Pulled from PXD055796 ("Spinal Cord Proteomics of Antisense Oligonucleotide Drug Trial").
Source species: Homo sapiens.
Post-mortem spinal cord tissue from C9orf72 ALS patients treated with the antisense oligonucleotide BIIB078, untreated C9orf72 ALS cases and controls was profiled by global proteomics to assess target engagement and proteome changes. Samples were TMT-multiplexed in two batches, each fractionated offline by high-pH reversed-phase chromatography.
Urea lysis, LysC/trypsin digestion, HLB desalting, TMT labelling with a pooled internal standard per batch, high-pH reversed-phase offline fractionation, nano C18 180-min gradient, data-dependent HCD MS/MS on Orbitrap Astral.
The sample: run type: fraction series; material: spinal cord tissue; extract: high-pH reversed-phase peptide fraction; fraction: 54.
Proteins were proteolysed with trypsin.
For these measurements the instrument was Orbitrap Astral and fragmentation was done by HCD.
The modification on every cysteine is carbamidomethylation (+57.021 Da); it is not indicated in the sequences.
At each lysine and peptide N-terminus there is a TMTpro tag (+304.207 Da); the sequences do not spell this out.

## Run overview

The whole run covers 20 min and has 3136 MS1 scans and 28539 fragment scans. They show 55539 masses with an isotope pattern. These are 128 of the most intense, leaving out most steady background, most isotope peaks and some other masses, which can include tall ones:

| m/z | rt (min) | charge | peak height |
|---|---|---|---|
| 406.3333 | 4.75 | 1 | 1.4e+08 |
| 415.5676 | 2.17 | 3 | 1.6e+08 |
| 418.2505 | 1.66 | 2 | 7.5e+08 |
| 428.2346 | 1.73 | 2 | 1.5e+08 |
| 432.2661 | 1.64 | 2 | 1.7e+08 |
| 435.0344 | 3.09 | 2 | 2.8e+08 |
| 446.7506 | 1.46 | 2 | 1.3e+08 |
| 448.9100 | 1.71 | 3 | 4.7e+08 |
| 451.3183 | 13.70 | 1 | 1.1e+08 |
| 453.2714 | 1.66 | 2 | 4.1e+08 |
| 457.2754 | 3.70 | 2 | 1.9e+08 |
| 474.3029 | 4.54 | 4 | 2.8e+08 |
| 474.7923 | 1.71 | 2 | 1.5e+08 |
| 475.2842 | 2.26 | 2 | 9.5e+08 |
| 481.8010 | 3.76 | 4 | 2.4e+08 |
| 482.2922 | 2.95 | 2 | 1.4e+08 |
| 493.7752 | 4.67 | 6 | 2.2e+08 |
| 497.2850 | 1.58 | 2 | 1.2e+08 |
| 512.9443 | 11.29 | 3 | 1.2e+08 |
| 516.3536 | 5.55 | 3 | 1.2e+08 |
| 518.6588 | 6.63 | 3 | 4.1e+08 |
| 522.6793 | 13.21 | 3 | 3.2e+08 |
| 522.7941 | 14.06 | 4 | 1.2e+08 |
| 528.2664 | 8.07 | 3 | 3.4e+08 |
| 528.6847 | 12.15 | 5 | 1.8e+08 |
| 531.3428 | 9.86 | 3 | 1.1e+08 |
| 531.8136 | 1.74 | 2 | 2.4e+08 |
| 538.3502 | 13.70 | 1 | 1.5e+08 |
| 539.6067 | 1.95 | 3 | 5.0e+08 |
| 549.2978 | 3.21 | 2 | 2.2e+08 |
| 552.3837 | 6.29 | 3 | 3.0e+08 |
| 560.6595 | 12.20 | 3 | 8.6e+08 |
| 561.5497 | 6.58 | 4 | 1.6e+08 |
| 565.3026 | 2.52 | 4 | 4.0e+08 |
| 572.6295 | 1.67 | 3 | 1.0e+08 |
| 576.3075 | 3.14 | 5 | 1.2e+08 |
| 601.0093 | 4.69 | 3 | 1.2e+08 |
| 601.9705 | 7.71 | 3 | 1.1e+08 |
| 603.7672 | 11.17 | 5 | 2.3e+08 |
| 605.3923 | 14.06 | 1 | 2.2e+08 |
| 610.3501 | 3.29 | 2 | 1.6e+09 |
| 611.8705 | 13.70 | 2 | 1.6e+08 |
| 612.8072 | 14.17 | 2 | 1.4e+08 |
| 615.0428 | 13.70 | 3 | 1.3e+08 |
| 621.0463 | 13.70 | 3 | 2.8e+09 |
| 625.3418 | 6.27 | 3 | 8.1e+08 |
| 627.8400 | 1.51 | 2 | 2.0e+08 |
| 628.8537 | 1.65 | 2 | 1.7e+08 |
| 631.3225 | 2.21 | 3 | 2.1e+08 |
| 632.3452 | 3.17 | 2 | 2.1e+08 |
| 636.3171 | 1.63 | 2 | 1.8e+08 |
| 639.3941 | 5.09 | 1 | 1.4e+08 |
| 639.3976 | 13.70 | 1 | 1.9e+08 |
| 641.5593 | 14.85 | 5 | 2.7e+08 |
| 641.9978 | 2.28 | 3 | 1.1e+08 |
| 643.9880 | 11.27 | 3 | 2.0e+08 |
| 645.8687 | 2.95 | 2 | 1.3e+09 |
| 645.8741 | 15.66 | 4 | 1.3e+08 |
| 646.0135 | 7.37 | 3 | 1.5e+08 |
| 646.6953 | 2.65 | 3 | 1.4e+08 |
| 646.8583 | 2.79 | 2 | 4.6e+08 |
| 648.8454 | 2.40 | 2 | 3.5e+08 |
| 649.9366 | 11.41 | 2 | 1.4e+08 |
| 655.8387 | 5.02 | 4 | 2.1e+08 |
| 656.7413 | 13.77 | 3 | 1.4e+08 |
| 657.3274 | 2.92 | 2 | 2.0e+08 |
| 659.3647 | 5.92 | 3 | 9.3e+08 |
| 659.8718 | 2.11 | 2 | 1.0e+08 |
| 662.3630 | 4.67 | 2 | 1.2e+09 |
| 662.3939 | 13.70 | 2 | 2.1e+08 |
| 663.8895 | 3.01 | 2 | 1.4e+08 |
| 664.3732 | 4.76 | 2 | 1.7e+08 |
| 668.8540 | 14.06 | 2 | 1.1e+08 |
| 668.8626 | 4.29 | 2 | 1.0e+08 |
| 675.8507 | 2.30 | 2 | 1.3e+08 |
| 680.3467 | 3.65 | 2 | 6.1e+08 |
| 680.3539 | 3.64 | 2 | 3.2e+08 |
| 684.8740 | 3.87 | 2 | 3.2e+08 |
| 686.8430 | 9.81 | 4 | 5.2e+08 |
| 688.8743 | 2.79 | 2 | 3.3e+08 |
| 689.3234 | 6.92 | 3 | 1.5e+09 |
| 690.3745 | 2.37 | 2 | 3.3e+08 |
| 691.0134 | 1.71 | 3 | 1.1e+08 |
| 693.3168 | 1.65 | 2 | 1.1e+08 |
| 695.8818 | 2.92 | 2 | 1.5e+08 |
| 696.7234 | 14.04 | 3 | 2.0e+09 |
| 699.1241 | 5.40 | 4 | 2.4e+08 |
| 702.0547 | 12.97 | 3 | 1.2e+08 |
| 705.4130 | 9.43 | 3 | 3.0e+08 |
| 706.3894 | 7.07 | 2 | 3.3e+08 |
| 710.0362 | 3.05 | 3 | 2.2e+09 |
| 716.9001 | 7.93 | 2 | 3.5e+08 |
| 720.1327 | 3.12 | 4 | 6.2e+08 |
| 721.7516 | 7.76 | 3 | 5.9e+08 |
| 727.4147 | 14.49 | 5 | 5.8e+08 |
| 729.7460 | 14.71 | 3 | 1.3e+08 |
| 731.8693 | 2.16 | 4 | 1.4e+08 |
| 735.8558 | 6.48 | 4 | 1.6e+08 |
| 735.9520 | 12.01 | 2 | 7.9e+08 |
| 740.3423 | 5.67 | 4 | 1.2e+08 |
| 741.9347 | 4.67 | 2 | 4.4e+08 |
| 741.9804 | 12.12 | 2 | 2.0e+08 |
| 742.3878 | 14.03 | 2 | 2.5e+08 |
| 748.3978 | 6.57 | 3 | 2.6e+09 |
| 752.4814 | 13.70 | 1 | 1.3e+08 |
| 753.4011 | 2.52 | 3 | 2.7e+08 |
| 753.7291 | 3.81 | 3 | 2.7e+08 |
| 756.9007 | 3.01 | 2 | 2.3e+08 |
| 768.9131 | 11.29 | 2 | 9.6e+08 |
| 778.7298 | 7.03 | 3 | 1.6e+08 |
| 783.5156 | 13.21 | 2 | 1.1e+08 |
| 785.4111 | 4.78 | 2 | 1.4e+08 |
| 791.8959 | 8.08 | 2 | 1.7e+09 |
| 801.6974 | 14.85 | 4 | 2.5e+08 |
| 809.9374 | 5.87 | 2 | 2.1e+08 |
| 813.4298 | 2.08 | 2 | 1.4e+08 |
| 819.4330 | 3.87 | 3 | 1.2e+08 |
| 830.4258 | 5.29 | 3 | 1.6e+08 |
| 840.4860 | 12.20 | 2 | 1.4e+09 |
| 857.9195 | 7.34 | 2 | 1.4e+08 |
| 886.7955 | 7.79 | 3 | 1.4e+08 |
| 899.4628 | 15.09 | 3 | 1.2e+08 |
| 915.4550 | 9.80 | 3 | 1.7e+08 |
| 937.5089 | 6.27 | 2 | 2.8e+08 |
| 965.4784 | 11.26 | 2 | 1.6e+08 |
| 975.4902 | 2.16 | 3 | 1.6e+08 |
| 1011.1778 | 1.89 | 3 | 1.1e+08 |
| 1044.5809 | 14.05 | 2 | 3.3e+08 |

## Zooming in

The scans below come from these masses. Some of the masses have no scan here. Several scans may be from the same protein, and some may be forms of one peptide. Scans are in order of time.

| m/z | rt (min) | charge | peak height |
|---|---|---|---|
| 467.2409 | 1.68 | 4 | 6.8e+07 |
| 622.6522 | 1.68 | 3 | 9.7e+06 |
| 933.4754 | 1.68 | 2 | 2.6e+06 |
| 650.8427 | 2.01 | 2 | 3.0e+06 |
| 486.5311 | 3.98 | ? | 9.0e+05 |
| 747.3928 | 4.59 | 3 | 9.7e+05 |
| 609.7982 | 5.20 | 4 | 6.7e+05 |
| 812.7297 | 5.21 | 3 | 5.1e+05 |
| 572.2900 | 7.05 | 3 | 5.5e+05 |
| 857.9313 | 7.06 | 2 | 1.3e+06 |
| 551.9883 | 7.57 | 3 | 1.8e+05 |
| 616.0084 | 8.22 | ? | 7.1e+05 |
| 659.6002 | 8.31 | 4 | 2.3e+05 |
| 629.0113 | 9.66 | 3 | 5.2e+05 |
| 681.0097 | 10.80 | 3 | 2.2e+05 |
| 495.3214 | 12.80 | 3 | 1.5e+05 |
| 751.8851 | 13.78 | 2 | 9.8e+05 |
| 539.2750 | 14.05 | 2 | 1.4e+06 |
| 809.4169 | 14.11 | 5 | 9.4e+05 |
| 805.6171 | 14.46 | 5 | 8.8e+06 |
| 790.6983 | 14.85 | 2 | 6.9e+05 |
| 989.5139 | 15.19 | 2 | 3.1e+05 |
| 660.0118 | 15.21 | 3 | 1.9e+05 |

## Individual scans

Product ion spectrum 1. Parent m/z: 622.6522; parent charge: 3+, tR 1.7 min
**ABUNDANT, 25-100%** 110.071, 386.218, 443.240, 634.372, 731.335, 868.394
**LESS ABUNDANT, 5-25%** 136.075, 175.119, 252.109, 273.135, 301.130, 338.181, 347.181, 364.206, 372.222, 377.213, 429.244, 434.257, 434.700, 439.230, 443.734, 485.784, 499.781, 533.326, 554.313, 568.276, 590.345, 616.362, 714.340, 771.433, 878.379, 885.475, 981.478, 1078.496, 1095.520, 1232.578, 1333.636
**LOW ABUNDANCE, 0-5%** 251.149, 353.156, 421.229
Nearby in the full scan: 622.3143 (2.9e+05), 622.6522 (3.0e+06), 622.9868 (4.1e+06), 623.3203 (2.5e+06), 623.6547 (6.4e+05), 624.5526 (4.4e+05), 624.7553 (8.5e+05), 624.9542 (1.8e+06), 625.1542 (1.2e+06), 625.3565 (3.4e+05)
First choice: EVTHNIHYETYR
Estimated probability: 99%
Also possible: none close
From: Neuronal-specific septin-3 (SEPTIN3, Q9UH03)
Peak identities: immonium H (110.07) | b5++ (443.24) | y6 (868.39) | y5 (731.34) | b3 (634.37) | b4++ (386.22) | b1 (434.26) | b2 (533.33) | y1 (175.12) | y8 (1095.52) | b3-H2O (616.36) | y7 (981.48) | y4 (568.28) | y6++ (434.70) | y3 (439.23) | b4-H2O++ (377.21) | b5 (885.48) | y10 (1333.64) | b6++ (499.78) | internal HN (252.11) | y9 (1232.58) | immonium Y (136.08) | internal HY (301.13) | b4 (771.43) | y2 (338.18) | internal HY-CO (273.14) | y8-NH3 (1078.50) | internal IH (251.15) | internal THN (353.16)

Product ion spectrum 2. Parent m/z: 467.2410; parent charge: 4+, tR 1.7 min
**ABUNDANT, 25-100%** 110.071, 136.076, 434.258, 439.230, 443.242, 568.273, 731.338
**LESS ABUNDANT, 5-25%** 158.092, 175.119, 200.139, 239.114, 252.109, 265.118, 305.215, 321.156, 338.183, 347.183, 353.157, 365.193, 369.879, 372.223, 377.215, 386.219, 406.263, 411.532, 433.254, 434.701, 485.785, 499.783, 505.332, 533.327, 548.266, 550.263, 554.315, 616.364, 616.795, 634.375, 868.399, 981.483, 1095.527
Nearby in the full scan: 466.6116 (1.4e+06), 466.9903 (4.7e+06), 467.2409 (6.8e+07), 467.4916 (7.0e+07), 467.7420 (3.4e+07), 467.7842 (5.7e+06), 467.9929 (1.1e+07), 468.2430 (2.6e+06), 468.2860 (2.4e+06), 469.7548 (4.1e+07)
Same neutral mass as scan 1, at another charge and at about the same time. The peaks in common include that scan's y2, y3, y4, y5, y6, y6++, y7 and y8.
First choice: EVTHNIHYETYR
Estimated probability: 99%
Also possible: none close
From: Neuronal-specific septin-3 (SEPTIN3, Q9UH03)
Peak identities: immonium H (110.07) | b1 (434.26) | immonium Y (136.08) | b5++ (443.24) | y5 (731.34) | y4 (568.27) | y3 (439.23) | b2 (533.33) | y6 (868.40) | b4++ (386.22) | y1 (175.12) | b6++ (499.78) | b3 (634.38) | y6++ (434.70) | internal HN (252.11) | y8 (1095.53) | y9++ (616.80) | y4-H2O (550.26) | internal TH (239.11) | y7 (981.48) | internal HNI (365.19) | y2 (338.18) | intact tag (305.22) | internal TY (265.12) | a1 (406.26) | y9+++ (411.53) | b4-H2O++ (377.22) | b3-H2O (616.36) | a2 (505.33) | y8++ (548.27) | y2-NH3 (321.16) | y1-NH3 (158.09) | internal THN (353.16)

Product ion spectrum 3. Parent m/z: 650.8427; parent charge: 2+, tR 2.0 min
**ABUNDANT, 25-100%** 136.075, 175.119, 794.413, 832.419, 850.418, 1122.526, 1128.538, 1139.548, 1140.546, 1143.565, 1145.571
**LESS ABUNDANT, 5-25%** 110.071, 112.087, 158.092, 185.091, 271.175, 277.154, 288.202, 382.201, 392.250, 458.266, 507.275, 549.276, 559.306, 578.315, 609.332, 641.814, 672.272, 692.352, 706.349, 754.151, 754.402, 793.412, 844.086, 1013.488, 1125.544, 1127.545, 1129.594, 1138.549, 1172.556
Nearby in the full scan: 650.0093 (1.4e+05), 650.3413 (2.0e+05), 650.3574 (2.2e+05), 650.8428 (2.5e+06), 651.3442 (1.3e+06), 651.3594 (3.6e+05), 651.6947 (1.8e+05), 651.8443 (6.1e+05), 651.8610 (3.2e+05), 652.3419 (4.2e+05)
First choice: SDANASYLR
Estimated probability: 99%
Also possible: none close
From: Ankyrin-3 (ANK3, Q12955)
Peak identities: y7 (794.41) | y1 (175.12) | immonium Y (136.08) | b6 (850.42) | b6-H2O (832.42) | y2-NH3 (271.18) | b2 (507.28) | b4 (692.35) | b7 (1013.49) | internal YL (277.15) | immonium R-NH3 (112.09) | y1-NH3 (158.09) | b1 (392.25) | b3 (578.32) | y2 (288.20) | y5 (609.33) | y6-NH3 (706.35)

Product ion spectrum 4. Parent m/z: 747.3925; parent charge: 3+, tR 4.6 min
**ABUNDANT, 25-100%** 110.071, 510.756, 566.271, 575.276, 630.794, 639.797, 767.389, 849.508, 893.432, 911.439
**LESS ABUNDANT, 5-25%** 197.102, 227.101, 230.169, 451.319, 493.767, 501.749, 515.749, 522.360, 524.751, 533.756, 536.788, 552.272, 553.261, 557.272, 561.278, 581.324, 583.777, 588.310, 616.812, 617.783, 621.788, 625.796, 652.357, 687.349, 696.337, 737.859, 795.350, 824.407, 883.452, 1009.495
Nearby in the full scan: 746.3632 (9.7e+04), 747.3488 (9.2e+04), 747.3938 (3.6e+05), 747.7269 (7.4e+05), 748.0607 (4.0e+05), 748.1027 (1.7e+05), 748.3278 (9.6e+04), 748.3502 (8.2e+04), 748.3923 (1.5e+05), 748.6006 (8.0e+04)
First choice: FEAN[+0.9840]GSHTEITPEAK
Estimated probability: 99%
Also possible: none close
From: Ankyrin-3 (ANK3, Q12955)
Peak identities: immonium H (110.07) | b9++ (639.80) | b8++ (575.28) | b6 (911.44) | b4 (767.39) | b8-H2O++ (566.27) | b9-H2O++ (630.79) | b6-H2O (893.43) | y5 (849.51) | y2 (522.36) | b7++ (524.75) | y1 (451.32) | b5 (824.41) | b2 (581.32) | b7-H2O++ (515.75) | b3 (652.36) | b11-H2O++ (737.86) | internal PE (227.10) | b10++ (696.34)

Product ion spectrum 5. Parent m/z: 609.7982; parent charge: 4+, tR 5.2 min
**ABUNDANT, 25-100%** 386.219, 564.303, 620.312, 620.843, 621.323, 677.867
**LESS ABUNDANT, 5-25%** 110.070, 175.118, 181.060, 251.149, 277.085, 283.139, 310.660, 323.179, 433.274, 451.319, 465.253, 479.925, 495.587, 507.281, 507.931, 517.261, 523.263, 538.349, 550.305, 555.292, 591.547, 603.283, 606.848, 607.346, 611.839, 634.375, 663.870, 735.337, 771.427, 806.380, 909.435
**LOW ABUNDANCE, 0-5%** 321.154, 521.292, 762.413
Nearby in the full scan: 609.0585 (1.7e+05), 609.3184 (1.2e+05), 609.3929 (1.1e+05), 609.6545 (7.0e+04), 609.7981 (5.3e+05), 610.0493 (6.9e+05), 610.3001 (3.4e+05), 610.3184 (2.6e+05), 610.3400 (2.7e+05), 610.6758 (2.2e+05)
First choice: SELHIENLNM[+15.9949]EADPGQYR
Estimated probability: 99%
Also possible: none close
From: Basigin (BSG, P35613)
Peak identities: y5 (620.31) | b7++ (564.30) | b9++ (677.87) | b4++ (386.22) | b8++ (620.84) | b6++ (507.28) | y5++ (310.66) | b3 (634.38) | y4 (523.26) | immonium H (110.07) | y6 (735.34) | b4 (771.43) | y1 (175.12) | internal PGQ (283.14) | y5-NH3 (603.28) | b8-H2O++ (611.84) | y7 (806.38) | internal M[+15.9949]E (277.09) | b7-H2O++ (555.29) | internal LH (251.15) | b2 (521.29) | y2-NH3 (321.15)

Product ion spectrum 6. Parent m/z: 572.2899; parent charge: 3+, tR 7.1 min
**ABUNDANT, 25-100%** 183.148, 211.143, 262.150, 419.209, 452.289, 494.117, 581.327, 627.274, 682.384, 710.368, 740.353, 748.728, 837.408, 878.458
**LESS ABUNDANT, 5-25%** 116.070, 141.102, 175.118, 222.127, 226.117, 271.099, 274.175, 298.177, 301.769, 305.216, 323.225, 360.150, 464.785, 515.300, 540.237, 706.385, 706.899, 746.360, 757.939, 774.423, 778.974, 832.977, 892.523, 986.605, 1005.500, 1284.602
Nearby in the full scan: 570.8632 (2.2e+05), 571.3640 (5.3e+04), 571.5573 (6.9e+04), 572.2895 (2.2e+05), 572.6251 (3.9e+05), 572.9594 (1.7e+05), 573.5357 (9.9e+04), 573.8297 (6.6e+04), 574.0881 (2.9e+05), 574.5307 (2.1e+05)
First choice: FEEPAPLSYDSR
Estimated probability: 99%
Also possible: none close
From: Tight junction protein 1 (TJP1, Q07157)
Peak identities: b3 (710.37) | y2 (262.15) | y7 (837.41) | internal PL-CO (183.15) | b5 (878.46) | y5 (627.27) | y6 (740.35) | b1 (452.29) | b2 (581.33) | y7++ (419.21) | internal PL (211.14) | a3 (682.38) | intact tag (305.22) | y9 (1005.50) | internal PLS (298.18) | y4 (540.24) | y3-NH3 (360.15) | y1 (175.12)

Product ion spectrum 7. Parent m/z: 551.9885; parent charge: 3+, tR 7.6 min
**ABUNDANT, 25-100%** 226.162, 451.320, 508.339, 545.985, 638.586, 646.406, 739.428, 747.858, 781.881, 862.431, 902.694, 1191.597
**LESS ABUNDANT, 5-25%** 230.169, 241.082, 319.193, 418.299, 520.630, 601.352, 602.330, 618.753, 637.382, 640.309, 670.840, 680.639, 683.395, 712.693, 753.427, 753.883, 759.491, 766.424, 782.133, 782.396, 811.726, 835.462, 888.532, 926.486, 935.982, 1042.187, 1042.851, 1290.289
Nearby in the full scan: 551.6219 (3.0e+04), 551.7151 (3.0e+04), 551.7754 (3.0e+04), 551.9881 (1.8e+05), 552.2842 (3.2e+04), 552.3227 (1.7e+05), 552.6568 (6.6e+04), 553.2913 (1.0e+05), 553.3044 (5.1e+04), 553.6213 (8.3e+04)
First choice: LEVIEEEGK
Estimated probability: 99%
Also possible: none close
From: Ankyrin-3 (ANK3, Q12955)
Peak identities: b3 (646.41) | y2 (508.34) | y1 (451.32) | p-H2O+++ (545.99) | y1++ (226.16) | b1 (418.30) | b4 (759.49) | y3 (637.38) | b5 (888.53) | y4 (766.42) | y3++ (319.19)

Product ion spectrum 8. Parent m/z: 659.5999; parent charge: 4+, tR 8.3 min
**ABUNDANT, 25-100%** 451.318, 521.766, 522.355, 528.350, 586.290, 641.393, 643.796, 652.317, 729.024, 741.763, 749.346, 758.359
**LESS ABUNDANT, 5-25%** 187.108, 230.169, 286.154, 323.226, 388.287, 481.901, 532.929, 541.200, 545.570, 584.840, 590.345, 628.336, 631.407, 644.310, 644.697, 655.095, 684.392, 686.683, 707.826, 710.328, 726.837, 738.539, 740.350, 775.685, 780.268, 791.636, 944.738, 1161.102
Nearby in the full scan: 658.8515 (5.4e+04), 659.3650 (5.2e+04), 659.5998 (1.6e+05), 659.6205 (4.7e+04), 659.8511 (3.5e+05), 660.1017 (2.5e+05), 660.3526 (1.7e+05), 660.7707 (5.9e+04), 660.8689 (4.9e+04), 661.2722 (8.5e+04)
First choice: AHDWVEEDQTVVSVDVAK
Estimated probability: 90%
Also possible: none close
From: Protein NOXP20 (FAM114A1, Q8IWE2)
Peak identities: b10-H2O++ (749.35) | y1 (451.32) | y2 (522.36) | b7++ (586.29) | b6++ (521.77) | b10++ (758.36) | b8++ (643.80) | b9++ (707.83) | b3 (628.34) | p-H2O++++ (655.10)

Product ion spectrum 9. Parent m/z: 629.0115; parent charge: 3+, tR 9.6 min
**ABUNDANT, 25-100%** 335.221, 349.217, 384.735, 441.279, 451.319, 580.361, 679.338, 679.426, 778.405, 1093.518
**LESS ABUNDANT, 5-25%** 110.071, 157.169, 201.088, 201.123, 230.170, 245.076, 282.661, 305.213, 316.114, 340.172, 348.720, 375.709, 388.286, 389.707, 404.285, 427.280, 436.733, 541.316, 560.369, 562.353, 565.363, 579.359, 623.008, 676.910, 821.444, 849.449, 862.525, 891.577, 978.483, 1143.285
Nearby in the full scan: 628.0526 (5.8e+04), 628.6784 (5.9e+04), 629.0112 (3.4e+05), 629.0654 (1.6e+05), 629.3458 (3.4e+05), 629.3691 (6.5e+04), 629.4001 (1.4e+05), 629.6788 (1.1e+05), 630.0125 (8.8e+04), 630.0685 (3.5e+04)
First choice: VCDVAEDLVEK
Estimated probability: 99%
Also possible: none close
From: Glia maturation factor beta (GMFB, P60983)
Peak identities: y2 (580.36) | b3 (679.34) | y1 (451.32) | b4 (778.41) | b7 (1093.52) | y3 (679.43) | b1 (404.29) | b5 (849.45) | internal AE (201.09) | internal AED (316.11) | internal ED (245.08) | y2-H2O (562.35) | b6 (978.48) | intact tag (305.21) | p-H2O+++ (623.01)

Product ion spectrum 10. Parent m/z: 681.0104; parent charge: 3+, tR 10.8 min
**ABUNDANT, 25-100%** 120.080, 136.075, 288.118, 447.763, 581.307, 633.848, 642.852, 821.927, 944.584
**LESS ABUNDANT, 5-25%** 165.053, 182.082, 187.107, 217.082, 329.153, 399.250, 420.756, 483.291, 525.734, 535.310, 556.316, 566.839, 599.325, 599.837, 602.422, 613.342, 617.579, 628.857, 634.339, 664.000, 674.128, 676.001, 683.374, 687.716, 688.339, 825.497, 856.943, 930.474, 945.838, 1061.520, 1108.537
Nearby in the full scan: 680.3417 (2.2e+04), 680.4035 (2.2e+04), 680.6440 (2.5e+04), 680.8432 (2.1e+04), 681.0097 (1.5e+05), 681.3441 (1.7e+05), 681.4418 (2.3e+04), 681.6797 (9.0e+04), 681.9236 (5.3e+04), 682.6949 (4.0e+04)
First choice: NHGLVSVGESVEEAFY
Estimated probability: 70%
Also possible: none close
From: Alpha-adducin (ADD1, P35611), if the peptide is right
Peak identities: immonium F (120.08) | b10-H2O++ (633.85) | immonium Y (136.08) | b10++ (642.85) | b6-H2O++ (447.76) | y1 (182.08) | b3 (613.34) | b14++ (856.94) | b10-NH3++ (634.34) | b5 (825.50) | internal ES (217.08) | b11-H2O++ (683.37) | b9++ (599.33) | b15++ (930.47) | y2 (329.15) | b2 (556.32) | internal VS (187.11)

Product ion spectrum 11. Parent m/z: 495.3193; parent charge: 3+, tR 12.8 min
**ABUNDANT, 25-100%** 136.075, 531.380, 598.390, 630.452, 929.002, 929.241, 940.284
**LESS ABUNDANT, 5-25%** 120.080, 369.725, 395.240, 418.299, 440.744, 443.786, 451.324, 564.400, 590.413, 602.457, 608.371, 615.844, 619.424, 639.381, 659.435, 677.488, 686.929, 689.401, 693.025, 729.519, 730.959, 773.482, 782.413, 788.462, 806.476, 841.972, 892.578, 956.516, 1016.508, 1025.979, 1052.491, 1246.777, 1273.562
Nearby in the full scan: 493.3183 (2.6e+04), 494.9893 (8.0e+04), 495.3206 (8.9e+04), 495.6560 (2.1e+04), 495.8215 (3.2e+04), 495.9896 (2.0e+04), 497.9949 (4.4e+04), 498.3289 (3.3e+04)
First choice: LLQNLFK
Estimated probability: 45%
Also possible: LIQNLFK (45%)
The I/L forms fit the peaks equally well.
From: Piwi-like protein 1 (PIWIL1, Q96J94) (or a close relative)
Peak identities (top candidate): y2 (598.39) | b2 (531.38) | y1 (451.32) | b1 (418.30) | immonium F (120.08) | b4 (773.48) | b3 (659.44)

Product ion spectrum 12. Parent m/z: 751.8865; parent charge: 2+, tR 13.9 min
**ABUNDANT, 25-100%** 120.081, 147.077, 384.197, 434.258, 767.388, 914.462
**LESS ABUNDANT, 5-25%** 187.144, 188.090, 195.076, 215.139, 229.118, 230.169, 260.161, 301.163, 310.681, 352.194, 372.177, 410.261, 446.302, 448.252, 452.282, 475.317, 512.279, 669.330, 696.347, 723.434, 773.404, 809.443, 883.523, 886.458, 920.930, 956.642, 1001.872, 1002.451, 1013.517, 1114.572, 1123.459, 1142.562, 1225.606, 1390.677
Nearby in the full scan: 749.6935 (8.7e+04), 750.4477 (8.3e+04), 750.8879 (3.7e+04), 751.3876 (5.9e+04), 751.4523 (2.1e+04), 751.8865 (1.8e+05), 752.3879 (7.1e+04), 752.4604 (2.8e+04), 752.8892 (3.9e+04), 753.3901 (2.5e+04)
First choice: EFDAFVETLQ
Estimated probability: 99%
Also possible: none close
From: Autophagy-related protein 13 (ATG13, O75143)
Peak identities: b4 (767.39) | b5 (914.46) | immonium F (120.08) | y1 (147.08) | b1 (434.26) | b8-H2O (1225.61) | b3 (696.35) | internal VE (229.12) | internal TL-CO (187.14) | a5 (886.46) | b7 (1142.56) | b6 (1013.52) | y2 (260.16) | internal TL (215.14) | a7 (1114.57)

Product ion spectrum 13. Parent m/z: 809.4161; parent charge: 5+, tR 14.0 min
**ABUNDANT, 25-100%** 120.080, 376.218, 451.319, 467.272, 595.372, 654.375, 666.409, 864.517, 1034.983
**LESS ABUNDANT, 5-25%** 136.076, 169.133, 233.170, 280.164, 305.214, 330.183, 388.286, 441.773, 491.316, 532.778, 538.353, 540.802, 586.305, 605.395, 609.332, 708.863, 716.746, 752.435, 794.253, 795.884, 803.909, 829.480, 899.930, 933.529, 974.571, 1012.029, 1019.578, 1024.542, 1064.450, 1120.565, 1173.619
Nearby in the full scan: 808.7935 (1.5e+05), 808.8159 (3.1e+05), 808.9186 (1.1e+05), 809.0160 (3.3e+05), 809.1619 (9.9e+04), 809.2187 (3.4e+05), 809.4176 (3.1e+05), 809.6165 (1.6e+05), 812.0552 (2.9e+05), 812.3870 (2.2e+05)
First choice: VSYPLCFIFSSPVGCKPEQQ[+0.9840]M[+15.9949]MYAGSK selected as M+2
Estimated probability: 30%
Also possible: VSYPLCFIFSSPVGCKPEQ[+0.9840]QM[+15.9949]MYAGSK selected as M+2 (30%); VSYPLCFIFSSPVGCKPEQQM[+15.9949]MYAGSK selected as M+3 (10%); VSYPLCFIFSSPVGCKPEQQMM[+15.9949]YAGSK selected as M+3 (10%)
From: Glia maturation factor beta (GMFB, P60983) (or a close relative)
Peak identities (top candidate): b3 (654.38) | immonium F (120.08) | y4 (666.41) | y3 (595.37) | y1 (451.32) | b5 (864.52) | y5 (829.48) | b6 (1024.54) | immonium Y (136.08) | y2 (538.35) | intact tag (305.21) | y14++ (1120.57) | b2 (491.32) | y11++ (795.88) | y12++ (1012.03)

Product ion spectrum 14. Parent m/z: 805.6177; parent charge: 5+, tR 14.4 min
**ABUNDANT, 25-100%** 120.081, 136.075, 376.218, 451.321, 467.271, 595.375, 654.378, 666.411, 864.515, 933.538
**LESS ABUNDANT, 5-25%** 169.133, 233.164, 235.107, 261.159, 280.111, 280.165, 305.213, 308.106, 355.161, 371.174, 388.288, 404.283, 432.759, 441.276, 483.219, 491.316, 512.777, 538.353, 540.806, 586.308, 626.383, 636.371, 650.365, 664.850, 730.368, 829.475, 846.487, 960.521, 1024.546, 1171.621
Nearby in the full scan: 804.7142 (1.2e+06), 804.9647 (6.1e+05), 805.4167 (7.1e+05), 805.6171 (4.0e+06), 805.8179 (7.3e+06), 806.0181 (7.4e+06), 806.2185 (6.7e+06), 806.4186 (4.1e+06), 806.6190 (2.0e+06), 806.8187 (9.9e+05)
First choice: VSYPLCFIFSSPVGCKPEQQMMYAGSK
Estimated probability: 90%
Also possible: none close
From: Glia maturation factor beta (GMFB, P60983) (or a close relative)
Peak identities: b3 (654.38) | y3 (595.38) | immonium F (120.08) | y4 (666.41) | b5 (864.52) | immonium Y (136.08) | y1 (451.32) | y5 (829.48) | y2 (538.35) | b6 (1024.55) | b3-H2O (636.37) | b7 (1171.62) | b2 (491.32) | b1 (404.28) | intact tag (305.21) | internal FI-CO (233.16) | y6 (960.52) | internal PEQQ (483.22) | internal CF (308.11) | internal PVGCK (846.49) | internal PEQ (355.16) | internal GCK (650.37) | internal FI (261.16) | internal PLC (371.17) | internal FS (235.11) | internal CF-CO (280.11) | a3 (626.38)

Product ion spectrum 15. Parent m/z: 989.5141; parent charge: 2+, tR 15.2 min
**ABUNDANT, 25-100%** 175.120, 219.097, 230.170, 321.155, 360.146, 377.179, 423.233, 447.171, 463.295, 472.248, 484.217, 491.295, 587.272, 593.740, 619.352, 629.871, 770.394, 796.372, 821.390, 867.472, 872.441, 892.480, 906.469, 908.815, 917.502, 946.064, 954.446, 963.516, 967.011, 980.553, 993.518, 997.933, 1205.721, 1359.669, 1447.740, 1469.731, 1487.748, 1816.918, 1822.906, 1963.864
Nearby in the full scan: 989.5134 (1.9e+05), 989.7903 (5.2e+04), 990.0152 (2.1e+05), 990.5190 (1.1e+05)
First choice: WQFTLPMMSTLYR
Estimated probability: 99%
Also possible: none close
From: Pre-mRNA-processing-splicing factor 8 (PRPF8, Q6P2Q9)
Peak identities: b1 (491.30) | b2 (619.35) | b4 (867.47) | a1 (463.30) | y2-NH3 (321.16) | internal PMMS (447.17) | b5 (980.55) | y11 (1359.67) | y12-H2O (1469.73) | y6-NH3++ (377.18) | y12 (1487.75) | b5-NH3 (963.52) | y6 (770.39) | y1 (175.12)

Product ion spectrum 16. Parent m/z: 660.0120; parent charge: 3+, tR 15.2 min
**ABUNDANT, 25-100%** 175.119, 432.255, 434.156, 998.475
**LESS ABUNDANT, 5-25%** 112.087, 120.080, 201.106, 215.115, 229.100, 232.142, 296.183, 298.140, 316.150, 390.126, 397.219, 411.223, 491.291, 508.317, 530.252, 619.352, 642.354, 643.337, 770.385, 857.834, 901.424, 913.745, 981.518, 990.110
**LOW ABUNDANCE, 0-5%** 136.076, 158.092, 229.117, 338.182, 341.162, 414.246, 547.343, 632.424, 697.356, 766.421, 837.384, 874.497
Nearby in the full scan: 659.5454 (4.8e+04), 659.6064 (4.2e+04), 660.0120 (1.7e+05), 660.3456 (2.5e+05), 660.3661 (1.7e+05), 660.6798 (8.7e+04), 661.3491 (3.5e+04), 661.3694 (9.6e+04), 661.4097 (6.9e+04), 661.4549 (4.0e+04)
The same neutral mass as scan 15, at another charge and at about the same time. Recurring here: that scan's b1, b2, y1 and y6.
First choice: WQFTLPMMSTLYR
Estimated probability: 99%
Also possible: none close
From: Pre-mRNA-processing-splicing factor 8 (PRPF8, Q6P2Q9)
Peak identities: y1 (175.12) | y8 (998.48) | b2 (619.35) | b1 (491.29) | immonium F (120.08) | y7 (901.42) | immonium R-NH3 (112.09) | y6 (770.39) | immonium Y (136.08) | y1-NH3 (158.09) | y2 (338.18) | b3 (766.42)

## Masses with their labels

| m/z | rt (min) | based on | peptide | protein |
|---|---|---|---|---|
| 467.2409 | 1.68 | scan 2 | EVTHNIHYETYR | SEPTIN3 |
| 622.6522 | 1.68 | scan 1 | EVTHNIHYETYR | SEPTIN3 |
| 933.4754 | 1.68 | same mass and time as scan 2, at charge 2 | EVTHNIHYETYR | SEPTIN3 |
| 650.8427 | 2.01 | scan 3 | SDANASYLR | ANK3 |
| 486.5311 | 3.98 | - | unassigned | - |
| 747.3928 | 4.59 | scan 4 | FEAN[+0.9840]GSHTEITPEAK | ANK3 |
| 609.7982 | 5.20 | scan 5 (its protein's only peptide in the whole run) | SELHIENLNM[+15.9949]EADPGQYR | BSG (rests on one peptide) |
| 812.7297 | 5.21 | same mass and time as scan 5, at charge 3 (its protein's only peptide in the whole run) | SELHIENLNM[+15.9949]EADPGQYR | BSG (rests on one peptide) |
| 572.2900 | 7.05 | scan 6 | FEEPAPLSYDSR | TJP1 |
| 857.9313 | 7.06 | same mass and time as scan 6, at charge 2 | FEEPAPLSYDSR | TJP1 |
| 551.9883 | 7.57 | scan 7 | LEVIEEEGK | ANK3 |
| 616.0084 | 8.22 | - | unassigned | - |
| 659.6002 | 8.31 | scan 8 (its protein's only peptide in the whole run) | AHDWVEEDQTVVSVDVAK | FAM114A1 (rests on one peptide) |
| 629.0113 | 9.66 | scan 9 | VCDVAEDLVEK | GMFB |
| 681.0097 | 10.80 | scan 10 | NHGLVSVGESVEEAFY (uncertain) | ADD1, if the peptide is right |
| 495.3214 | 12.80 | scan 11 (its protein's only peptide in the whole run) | LLQNLFK (I or L uncertain) | PIWIL1 (or a close relative) (rests on one peptide) |
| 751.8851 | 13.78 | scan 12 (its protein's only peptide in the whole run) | EFDAFVETLQ | ATG13 (rests on one peptide) |
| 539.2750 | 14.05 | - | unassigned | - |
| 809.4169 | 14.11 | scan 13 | VSYPLCFIFSSPVGCKPEQQ[+0.9840]M[+15.9949]MYAGSK selected as M+2 (modification uncertain) | GMFB (or a close relative) |
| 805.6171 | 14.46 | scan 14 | VSYPLCFIFSSPVGCKPEQQMMYAGSK | GMFB (or a close relative) |
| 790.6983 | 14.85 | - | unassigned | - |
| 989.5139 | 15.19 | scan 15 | WQFTLPMMSTLYR | PRPF8 |
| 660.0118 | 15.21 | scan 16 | WQFTLPMMSTLYR | PRPF8 |

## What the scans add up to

- Scans 3, 4 and 7: 3 peptides of Ankyrin-3 (ANK3, Q12955). These scans cover residues 39-47, 3464-3472 and 4248-4262 of its 4377 residues.
- Scans 9, 13 and 14: 2 peptides of Glia maturation factor beta (GMFB, P60983). These scans cover residues 7-17 and 82-108 of its 142 residues. 1 of the peptides could also come from a close relative.